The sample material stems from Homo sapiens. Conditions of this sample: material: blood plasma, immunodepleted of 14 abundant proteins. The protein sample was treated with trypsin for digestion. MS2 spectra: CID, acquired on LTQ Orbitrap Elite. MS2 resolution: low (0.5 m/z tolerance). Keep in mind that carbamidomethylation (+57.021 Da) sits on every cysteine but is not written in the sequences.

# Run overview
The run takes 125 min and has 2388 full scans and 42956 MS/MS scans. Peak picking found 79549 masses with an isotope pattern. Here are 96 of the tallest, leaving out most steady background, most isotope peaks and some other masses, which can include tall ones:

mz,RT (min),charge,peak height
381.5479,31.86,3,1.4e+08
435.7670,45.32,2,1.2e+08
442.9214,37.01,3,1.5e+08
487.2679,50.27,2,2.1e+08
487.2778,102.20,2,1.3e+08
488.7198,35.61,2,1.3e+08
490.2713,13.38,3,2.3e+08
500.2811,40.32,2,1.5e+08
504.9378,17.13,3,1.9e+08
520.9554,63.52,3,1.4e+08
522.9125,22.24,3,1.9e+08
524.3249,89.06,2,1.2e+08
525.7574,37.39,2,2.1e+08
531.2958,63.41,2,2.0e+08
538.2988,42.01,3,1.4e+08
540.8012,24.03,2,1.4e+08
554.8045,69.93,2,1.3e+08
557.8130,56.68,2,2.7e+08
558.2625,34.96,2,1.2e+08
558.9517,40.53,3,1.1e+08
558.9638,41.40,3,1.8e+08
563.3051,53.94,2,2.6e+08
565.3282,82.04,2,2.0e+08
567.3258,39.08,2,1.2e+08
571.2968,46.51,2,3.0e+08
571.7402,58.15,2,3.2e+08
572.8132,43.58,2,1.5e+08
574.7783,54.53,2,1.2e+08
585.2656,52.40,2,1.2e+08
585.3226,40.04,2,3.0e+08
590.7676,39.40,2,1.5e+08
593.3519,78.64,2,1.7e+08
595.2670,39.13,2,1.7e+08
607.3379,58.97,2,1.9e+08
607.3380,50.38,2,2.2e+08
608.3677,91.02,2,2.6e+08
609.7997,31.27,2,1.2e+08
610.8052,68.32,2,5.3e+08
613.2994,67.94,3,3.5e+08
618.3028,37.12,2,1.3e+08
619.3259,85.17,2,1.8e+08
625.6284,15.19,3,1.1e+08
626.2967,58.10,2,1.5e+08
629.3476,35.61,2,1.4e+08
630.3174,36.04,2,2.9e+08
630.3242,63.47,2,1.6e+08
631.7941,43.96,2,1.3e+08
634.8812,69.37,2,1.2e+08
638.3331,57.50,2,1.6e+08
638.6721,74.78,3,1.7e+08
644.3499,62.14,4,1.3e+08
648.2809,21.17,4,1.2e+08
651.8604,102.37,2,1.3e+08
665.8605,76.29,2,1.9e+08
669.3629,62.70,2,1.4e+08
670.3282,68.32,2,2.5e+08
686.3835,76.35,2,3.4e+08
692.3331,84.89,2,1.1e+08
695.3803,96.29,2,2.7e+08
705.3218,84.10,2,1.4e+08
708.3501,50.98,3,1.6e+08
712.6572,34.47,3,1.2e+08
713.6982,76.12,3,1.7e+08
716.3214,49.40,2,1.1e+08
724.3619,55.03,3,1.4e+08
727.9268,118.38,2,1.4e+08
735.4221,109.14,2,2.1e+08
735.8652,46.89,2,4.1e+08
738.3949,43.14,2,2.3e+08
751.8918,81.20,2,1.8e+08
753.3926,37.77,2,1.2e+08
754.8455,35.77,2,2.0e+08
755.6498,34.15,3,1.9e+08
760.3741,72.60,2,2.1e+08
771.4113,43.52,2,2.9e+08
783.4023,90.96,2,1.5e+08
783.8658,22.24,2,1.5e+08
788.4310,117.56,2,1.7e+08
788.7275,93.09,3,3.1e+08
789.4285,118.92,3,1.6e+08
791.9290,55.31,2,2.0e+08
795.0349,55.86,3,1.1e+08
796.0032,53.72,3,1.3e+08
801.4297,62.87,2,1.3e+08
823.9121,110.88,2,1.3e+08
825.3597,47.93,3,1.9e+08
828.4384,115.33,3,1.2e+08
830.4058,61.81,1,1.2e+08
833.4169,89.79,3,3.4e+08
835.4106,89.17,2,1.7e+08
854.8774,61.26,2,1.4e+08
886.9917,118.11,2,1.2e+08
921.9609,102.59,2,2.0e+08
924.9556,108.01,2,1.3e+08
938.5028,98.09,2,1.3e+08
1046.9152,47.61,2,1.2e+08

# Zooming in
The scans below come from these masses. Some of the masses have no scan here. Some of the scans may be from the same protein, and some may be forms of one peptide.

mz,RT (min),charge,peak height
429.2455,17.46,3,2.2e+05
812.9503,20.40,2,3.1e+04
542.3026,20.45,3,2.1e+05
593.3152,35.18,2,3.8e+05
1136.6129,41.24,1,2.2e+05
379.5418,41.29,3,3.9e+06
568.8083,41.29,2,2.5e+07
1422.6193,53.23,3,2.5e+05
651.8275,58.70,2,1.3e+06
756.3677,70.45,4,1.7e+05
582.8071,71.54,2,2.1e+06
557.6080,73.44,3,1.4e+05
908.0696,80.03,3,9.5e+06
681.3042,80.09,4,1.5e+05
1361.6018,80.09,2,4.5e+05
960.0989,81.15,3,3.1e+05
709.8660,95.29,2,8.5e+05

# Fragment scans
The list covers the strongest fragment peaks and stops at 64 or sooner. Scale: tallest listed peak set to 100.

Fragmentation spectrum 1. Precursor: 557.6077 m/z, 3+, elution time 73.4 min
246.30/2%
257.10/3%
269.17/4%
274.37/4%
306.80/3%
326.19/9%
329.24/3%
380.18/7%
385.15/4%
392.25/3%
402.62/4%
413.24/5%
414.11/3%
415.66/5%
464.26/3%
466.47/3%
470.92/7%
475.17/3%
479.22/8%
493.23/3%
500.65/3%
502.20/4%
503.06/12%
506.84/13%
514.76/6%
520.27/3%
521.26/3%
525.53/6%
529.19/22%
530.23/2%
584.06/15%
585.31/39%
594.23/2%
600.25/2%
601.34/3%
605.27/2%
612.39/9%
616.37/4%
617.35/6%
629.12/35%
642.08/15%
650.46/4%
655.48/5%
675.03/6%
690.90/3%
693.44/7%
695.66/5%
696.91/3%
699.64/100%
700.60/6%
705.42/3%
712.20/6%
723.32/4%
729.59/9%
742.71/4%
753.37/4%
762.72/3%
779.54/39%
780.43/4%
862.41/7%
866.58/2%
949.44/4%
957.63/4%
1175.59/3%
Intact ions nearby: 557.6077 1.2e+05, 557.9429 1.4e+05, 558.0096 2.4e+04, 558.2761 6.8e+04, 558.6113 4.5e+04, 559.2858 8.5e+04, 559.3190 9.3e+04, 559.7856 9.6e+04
Assignments:
y12^2	699.64
y10^2	585.31
y13^2	779.54
y9^2	529.19
y11^2	642.08
b13^3 or y4-H2O	503.06
y8^2	479.22
b13^2	753.37
b4	502.20
y4	521.26
Peptide: ICDLLVANNHFAHF - 0.99
From: Inter-alpha-trypsin inhibitor heavy chain H1 (ITIH1, P19827)

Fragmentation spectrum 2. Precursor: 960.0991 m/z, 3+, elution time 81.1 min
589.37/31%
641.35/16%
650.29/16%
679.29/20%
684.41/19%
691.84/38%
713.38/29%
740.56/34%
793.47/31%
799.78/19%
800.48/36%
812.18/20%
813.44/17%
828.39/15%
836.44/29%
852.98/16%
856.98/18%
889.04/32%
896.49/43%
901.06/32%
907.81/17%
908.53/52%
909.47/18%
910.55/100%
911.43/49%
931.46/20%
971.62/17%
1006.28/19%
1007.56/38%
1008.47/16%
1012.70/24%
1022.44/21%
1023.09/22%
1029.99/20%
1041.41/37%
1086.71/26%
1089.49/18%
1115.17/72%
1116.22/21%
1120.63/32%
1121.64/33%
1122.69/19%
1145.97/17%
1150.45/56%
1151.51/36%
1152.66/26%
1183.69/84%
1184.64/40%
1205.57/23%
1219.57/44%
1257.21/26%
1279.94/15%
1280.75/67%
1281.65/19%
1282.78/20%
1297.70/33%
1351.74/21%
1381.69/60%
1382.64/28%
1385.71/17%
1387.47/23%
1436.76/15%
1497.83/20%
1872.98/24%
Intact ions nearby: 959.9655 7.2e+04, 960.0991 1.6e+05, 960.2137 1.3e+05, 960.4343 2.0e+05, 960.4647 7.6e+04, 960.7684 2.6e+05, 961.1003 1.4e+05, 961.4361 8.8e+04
Assignments:
y20^2	1183.69
y19^2	1115.17
y10	1280.75
y11	1381.69
b11	1150.45
y7	908.53
y8	1007.56
b11 M+1	1151.51
b14-H2O^2	740.56
b12	1297.70
y23^3	889.04
y9	1120.63
y6	793.47
b8	836.44
y11 M+1	1382.64
y18^2	1086.71
y17^2	1022.44
b14	1497.83
b15^2	799.78
y10 M+1	1281.65
y7 M+1	909.47
y21^3	813.44
b6	650.29
y8 M+1	1008.47
Peptide: [Formyl]-ADVQAHGEGQEFSITCLVDEEEMKK - 0.60
From: Inter-alpha-trypsin inhibitor heavy chain H1 (ITIH1, P19827), if the peptide is right

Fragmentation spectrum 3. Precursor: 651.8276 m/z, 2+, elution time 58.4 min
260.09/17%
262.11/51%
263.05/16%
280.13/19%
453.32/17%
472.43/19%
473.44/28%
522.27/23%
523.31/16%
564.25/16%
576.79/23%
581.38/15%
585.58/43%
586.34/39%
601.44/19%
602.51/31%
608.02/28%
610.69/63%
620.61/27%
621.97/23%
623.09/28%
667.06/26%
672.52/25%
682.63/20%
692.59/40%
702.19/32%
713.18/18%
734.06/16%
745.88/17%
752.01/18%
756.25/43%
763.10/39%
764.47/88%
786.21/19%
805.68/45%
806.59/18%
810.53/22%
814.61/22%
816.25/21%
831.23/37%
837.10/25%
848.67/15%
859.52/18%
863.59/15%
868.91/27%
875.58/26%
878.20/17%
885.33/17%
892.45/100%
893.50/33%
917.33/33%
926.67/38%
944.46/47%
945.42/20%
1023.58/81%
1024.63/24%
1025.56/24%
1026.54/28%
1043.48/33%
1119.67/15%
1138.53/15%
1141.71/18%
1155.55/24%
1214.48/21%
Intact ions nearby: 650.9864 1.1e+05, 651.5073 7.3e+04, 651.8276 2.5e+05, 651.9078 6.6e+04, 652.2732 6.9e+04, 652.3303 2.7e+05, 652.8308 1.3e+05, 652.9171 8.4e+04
Assignments:
y7	892.45
y6	764.47
y8	1023.58
b2-H2O	262.11
b7	944.46
b6	831.23
y7 M+1	893.50
b8	1043.48
b5	702.19
b8-NH3	1026.54
y7-NH3	875.58
y8 M+1	1024.63
b4-NH3	522.27
b7 M+1	945.42
y5	601.44
y4	472.43
b2	280.13
y2	260.09
b9-H2O	1138.53
Peptide: [Formyl]-NHMQYEIVIK - 0.90
From: Inter-alpha-trypsin inhibitor heavy chain H1 (ITIH1, P19827)

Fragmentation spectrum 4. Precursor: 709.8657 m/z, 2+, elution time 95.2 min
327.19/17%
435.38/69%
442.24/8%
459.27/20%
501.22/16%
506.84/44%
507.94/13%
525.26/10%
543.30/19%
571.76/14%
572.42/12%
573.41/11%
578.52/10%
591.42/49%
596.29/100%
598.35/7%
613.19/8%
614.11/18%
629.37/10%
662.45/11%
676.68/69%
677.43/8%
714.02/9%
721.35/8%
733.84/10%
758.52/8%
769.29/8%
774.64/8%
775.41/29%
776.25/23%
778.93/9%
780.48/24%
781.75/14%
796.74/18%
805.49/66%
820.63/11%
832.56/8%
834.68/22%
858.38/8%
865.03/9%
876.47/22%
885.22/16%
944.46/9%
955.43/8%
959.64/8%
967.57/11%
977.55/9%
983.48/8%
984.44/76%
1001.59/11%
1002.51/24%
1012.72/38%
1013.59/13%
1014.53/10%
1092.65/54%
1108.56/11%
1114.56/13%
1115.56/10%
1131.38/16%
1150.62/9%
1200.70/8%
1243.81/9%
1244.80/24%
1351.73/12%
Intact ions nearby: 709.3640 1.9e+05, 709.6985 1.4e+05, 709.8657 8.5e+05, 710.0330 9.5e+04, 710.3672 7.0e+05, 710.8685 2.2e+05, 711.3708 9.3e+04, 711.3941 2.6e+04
Assignments:
y11^2 or b6-H2O	596.29
b10	984.44
y3	435.38
y7	805.49
y10	1092.65
y5	591.42
b12 or y12-H2O	1244.80
y8	876.47
b5	543.30
b6	614.11
b3	327.19
b11	1131.38
b11-NH3	1114.56
b10-NH3	967.57
b11-NH3 M+1	1115.56
b5-H2O	525.26
y9	977.55
b4	442.24
y9-H2O	959.64
Peptide: [Formyl]-QAVDTAVDGVFIR - 0.90
From: Inter-alpha-trypsin inhibitor heavy chain H1 (ITIH1, P19827)

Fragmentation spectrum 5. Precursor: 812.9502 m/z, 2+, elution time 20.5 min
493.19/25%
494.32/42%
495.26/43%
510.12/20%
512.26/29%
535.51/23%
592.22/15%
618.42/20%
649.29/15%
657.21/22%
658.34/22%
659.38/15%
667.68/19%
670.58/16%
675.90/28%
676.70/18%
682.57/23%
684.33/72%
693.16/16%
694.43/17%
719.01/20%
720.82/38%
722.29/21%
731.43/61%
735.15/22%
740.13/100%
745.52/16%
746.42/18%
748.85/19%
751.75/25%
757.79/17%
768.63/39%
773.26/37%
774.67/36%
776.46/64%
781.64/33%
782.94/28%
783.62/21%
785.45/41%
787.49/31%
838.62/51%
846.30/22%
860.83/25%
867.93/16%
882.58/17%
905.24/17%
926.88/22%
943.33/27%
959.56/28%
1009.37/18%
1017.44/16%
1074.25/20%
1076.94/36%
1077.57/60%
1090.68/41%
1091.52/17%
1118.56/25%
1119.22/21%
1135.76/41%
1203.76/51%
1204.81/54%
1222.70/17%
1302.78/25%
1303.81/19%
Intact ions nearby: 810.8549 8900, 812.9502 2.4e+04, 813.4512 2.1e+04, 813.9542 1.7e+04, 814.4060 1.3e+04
Assignments:
b13^2 or y13-H2O^2	740.13
b11-H2O	1204.81
y10	1203.76
b7	838.62
b10	1135.76
y9	1090.68
y12^2	720.82
y7	787.49
y11	1302.78
b5	535.51
b6	682.57
y11 M+1	1303.81
b11	1222.70
y9 M+1	1091.52
Peptide: KGHVLFRPTVSQQQ - 0.99
From: Inter-alpha-trypsin inhibitor heavy chain H1 (ITIH1, P19827)

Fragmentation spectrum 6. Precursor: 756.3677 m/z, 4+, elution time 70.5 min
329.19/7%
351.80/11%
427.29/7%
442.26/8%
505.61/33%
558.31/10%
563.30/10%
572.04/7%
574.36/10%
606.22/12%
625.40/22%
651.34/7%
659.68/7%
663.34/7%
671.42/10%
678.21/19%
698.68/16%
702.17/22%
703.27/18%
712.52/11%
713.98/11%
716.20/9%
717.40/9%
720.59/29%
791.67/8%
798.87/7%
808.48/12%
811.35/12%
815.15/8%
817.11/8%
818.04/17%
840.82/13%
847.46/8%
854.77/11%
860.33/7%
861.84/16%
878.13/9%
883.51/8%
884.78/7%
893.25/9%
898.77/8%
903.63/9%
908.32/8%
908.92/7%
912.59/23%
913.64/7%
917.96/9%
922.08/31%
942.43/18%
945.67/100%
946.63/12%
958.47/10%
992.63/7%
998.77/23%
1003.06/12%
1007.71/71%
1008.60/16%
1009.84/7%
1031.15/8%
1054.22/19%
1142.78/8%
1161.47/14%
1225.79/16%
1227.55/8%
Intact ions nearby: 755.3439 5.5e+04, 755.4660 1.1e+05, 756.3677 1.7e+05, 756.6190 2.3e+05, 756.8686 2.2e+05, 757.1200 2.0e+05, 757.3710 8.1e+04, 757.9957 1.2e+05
Assignments:
y26^3	945.67
b19^2	1007.71
y9^2	505.61
y25^3	922.08
y8	912.59
y6	702.17
y19^2	1054.22
b23^2	1225.79
b22^2	1161.47
y15^2 or y23^3	840.82
y6^2	351.80
b26^3	917.96
b12	1227.55
y4	442.26
y16^2 or b25^3	898.77
y24^3	883.51
y9-NH3	992.63
y8 M+1	913.64
y3	329.19
Peptide: GMADQDGLKPTIDKPS[Formyl]EDSPPLEMLGPR - 0.30 / [Formyl]-GMADQDGLKPTIDKPSEDSPPLEMLGPR - 0.25 / GMADQDGLKPTIDKPSEDS[Formyl]PPLEMLGPR - 0.15 / GMADQDGLKPTIDK[Formyl]PSEDSPPLEMLGPR - 0.15
Too few site-determining ions to place the modification firmly.
From: Inter-alpha-trypsin inhibitor heavy chain H1 (ITIH1, P19827)

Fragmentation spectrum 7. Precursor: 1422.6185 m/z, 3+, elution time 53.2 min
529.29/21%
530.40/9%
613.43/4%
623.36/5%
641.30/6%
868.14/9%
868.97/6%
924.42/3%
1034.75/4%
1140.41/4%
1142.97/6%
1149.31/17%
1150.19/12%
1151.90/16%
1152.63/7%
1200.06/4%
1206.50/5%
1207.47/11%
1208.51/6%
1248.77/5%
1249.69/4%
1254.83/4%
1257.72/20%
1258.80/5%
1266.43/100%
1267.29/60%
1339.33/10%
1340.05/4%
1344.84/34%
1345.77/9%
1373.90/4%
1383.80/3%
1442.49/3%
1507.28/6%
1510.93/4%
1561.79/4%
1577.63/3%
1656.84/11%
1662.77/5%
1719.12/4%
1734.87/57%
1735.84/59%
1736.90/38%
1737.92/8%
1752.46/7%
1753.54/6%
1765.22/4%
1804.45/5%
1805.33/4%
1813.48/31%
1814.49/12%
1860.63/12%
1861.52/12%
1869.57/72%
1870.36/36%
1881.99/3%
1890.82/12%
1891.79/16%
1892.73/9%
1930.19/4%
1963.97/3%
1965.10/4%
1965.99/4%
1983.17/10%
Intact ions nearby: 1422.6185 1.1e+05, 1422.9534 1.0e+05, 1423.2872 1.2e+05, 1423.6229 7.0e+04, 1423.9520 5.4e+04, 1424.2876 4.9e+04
Assignments:
b22^2	1266.43
b32^2	1869.57
y14 M+1	1735.84
y14	1734.87
y34^3	1344.84
y30^2	1813.48
y4	529.29
b22-H2O^2	1257.72
b20^2	1151.90
b32-H2O^2 or b32-NH3^2	1860.63
y27^2	1656.84
y14^2	868.14
y4 M+1	530.40
b30-H2O^2	1752.46
y24^2	1507.28
b6	641.30
b20-H2O^2	1142.97
y30-H2O^2	1804.45
b6-H2O	623.36
y16 M+1	1965.10
y35^3	1373.90
b21-H2O^2	1200.06
y16	1963.97
y23^2	1442.49
y31^2	1881.99
Peptide: FSPATHPSEGLEENYCRN[Deamidated]PDNDPQGPWCYTTDPEKR - 0.30 / FSPATHPSEGLEEN[Deamidated]YCRNPDNDPQGPWCYTTDPEKR - 0.30 / FSPATHPSEGLEENYCRNPDNDPQ[Deamidated]GPWCYTTDPEKR - 0.10 / FSPATHPSEGLEENYCRNPDN[Deamidated]DPQGPWCYTTDPEKR - 0.10
Too few site-determining ions to place the modification firmly.
From: Plasminogen (PLG, P00747), if the peptide is right

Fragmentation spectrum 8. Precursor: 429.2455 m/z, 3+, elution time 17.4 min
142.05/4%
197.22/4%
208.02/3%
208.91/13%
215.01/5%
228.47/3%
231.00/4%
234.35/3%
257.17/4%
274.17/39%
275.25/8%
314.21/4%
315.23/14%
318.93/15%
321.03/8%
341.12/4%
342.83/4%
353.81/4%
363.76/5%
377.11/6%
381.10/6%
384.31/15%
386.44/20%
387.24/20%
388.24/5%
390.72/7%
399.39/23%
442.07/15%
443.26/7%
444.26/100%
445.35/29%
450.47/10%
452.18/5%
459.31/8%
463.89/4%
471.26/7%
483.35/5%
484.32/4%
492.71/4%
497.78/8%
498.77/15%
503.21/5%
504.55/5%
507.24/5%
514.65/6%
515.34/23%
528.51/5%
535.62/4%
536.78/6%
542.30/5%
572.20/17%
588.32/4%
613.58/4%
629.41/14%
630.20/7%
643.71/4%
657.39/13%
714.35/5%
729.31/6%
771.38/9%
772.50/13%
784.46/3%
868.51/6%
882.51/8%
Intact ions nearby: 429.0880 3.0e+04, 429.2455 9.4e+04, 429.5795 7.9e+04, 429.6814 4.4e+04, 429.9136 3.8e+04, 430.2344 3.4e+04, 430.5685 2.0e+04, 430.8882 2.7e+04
Assignments:
y4	444.26
y2	274.17
y4 M+1	445.35
y5	515.34
y8-H2O^2	399.39
b8^2	386.44
y3	387.24
b4	384.31
y6	629.41
y6^2	315.23
b7	657.39
b10^2	450.47
b8	771.38
b11-H2O^2	497.78
b5	471.26
y3 M+1	388.24
y2-NH3	257.17
Peptide: KAAISGENAGLVR - 0.99
From: Inter-alpha-trypsin inhibitor heavy chain H1 (ITIH1, P19827)

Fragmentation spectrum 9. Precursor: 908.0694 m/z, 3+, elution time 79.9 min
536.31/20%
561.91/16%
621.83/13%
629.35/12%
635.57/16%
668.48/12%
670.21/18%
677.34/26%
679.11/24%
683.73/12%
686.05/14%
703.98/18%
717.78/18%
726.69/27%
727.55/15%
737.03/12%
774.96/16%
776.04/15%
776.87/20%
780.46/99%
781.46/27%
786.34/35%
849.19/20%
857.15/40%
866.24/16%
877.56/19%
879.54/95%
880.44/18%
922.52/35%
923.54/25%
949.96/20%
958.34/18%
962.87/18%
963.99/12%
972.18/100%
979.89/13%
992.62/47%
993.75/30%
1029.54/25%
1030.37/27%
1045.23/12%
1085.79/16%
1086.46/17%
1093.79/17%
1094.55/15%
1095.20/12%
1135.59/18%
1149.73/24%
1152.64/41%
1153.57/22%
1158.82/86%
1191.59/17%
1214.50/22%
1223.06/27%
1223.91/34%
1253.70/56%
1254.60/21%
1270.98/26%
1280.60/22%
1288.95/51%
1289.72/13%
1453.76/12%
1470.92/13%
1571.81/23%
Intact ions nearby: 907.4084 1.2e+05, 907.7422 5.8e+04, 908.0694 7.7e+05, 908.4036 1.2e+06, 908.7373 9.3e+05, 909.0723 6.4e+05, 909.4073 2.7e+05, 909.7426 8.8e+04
Assignments:
b18^2	972.18
y6	780.46
y7	879.54
b21^2	1158.82
y10	1253.70
b23^2	1288.95
y8	992.62
y9	1152.64
b15^2	786.34
b17^2	922.52
y8 M+1	993.75
b22^2	1223.06
y6 M+1	781.46
b19^2	1029.54
b13^2	679.11
b21-H2O^2	1149.73
y9 M+1	1153.57
y10 M+1	1254.60
y4	536.31
y16^2	958.34
y7 M+1	880.44
y9-NH3	1135.59
b16^2	866.24
b11^2	561.91
b12^2	635.57
y12	1453.76
Peptide: ADVQAHGEGQEFSITCLVDEEEMK - 0.99
From: Inter-alpha-trypsin inhibitor heavy chain H1 (ITIH1, P19827)

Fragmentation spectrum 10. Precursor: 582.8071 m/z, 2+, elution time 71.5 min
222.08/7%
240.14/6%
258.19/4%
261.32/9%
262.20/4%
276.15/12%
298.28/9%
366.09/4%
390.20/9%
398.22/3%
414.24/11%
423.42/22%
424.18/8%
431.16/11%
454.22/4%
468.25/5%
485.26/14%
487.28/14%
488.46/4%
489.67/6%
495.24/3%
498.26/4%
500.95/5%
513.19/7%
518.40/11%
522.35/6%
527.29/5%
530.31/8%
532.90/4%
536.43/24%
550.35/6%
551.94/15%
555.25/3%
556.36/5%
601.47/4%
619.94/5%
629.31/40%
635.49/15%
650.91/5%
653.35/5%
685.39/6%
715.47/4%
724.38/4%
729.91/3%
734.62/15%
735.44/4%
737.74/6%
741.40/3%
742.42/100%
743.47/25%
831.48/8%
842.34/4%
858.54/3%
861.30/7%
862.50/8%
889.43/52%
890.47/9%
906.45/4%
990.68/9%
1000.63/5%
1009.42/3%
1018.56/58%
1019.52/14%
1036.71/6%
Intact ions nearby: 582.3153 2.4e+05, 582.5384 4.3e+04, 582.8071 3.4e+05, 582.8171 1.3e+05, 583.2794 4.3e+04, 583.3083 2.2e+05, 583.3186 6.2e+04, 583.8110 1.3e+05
Assignments:
b6	742.42
b8	1018.56
b7	889.43
b5	629.31
b6 M+1	743.47
y4	536.43
y3	423.42
y6	734.62
y5	635.49
b8 M+1	1019.52
y2	276.15
b3	431.16
y4-H2O	518.40
b3-NH3	414.24
b7 M+1	890.47
b2-H2O	298.28
b4	530.31
y7-H2O	831.48
b4-NH3	513.19
b8-H2O	1000.63
b6-H2O	724.38
y6 M+1	735.44
y2-H2O	258.19
Peptide: [Formyl]-MRDVVLFEK - 0.85
From: Plasminogen (PLG, P00747) (or a close relative)

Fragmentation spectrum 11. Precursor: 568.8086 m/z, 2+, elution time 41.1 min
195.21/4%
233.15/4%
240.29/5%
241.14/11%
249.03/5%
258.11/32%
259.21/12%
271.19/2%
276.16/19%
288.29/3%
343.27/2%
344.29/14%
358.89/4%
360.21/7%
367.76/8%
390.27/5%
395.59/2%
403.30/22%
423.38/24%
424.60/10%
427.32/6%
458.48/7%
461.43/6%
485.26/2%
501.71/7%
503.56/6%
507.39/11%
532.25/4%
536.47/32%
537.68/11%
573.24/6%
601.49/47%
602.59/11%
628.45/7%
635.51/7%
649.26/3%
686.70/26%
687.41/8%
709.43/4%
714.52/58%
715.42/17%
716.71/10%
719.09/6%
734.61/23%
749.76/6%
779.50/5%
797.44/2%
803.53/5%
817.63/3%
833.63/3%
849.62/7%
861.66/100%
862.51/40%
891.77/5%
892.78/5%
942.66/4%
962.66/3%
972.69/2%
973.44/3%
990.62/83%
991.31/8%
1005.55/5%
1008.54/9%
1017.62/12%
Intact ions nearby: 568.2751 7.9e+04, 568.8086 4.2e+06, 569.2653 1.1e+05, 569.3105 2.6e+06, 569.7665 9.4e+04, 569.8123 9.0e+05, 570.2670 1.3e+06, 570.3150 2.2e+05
Against scan 10, this peptide measures about 28.00 Da lighter. Shared peaks include that scan's y2, y3, y4, y5 and y6. Shifted by that mass: scan 10's b3 to 403.30, b5 to 601.49, b6 to 714.52, b7 to 861.66, b8 to 990.62.
Assignments:
b7	861.66
b8	990.62
b6	714.52
b5	601.49
b7 M+1	862.51
y4	536.47
y3	423.38
y6	734.61
b3	403.30
y2	276.16
b6 M+1	715.42
b5 M+1	602.59
y6^2	367.76
y5	635.51
y7	849.62
y8^2	503.56
a8	962.66
a7	833.63
b2	288.29
b4-NH3	485.26
b8-H2O	972.69
b2-NH3	271.19
Peptide: MRDVVLFEK - 0.99
From: Plasminogen (PLG, P00747) (or a close relative)

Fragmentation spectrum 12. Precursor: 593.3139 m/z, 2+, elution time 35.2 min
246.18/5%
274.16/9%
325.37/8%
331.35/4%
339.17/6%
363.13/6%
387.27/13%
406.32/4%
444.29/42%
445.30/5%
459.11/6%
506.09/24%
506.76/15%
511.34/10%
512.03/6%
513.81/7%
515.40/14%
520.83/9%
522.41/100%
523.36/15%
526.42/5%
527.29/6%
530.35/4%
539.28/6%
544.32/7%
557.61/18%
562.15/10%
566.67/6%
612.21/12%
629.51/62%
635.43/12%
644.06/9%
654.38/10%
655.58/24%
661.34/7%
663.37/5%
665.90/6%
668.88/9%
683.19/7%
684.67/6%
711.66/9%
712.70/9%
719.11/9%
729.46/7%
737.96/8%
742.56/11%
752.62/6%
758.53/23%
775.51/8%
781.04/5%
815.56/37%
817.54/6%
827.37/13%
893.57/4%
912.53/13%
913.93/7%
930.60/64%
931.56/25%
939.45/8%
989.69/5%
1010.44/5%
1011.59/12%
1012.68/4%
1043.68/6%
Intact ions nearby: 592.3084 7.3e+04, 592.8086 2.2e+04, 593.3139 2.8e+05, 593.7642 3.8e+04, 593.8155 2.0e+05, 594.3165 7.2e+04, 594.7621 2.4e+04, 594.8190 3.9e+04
Against scan 8, this peptide measures about 100.10 Da lighter. The peaks in common include scan 8's y2, y3, y4, y5 and y6.
Assignments:
y10^2	522.41
y9	930.60
y6	629.51
y4	444.29
y8	815.56
y9 M+1	931.56
y7	758.53
y5	515.40
b10	912.53
y3	387.27
b11	1011.59
b8	742.56
b7-NH3	654.38
y2	274.16
y10	1043.68
b6-H2O	539.28
y4 M+1	445.30
b11 M+1	1012.68
Peptide: AAIS[Formyl]GENAGLVR - 0.90
From: Inter-alpha-trypsin inhibitor heavy chain H1 (ITIH1, P19827)

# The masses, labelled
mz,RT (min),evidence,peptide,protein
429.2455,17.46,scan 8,KAAISGENAGLVR,ITIH1
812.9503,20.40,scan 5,KGHVLFRPTVSQQQ,ITIH1
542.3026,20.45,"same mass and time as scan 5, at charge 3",KGHVLFRPTVSQQQ,ITIH1
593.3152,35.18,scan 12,AAIS[Formyl]GENAGLVR,ITIH1
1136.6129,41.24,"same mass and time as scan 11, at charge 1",MRDVVLFEK,PLG (or a close relative)
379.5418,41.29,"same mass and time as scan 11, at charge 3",MRDVVLFEK,PLG (or a close relative)
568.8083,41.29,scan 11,MRDVVLFEK,PLG (or a close relative)
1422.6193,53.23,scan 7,FSPATHPSEGLEENYCRN[Deamidated]PDNDPQGPWCYTTDPEKR (only a guess),"PLG, if the peptide is right"
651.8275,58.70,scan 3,[Formyl]-NHMQYEIVIK,ITIH1
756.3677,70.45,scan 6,GMADQDGLKPTIDKPS[Formyl]EDSPPLEMLGPR (site uncertain),ITIH1
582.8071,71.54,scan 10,[Formyl]-MRDVVLFEK,PLG (or a close relative)
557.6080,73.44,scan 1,ICDLLVANNHFAHF,ITIH1
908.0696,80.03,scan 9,ADVQAHGEGQEFSITCLVDEEEMK,ITIH1
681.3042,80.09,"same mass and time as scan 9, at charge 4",ADVQAHGEGQEFSITCLVDEEEMK,ITIH1
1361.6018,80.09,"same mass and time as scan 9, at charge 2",ADVQAHGEGQEFSITCLVDEEEMK,ITIH1
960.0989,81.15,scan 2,[Formyl]-ADVQAHGEGQEFSITCLVDEEEMKK (uncertain),"ITIH1, if the peptide is right"
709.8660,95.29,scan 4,[Formyl]-QAVDTAVDGVFIR,ITIH1

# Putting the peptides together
- Scans 1, 3, 4, 5, 6, 8, 9 and 12: 8 peptides of Inter-alpha-trypsin inhibitor heavy chain H1 (ITIH1, P19827). These scans cover residues 42-54, 125-137, 171-180, 229-242, 267-280, 525-548 and 613-640 of its 911 residues. Scan 2 may belong here too.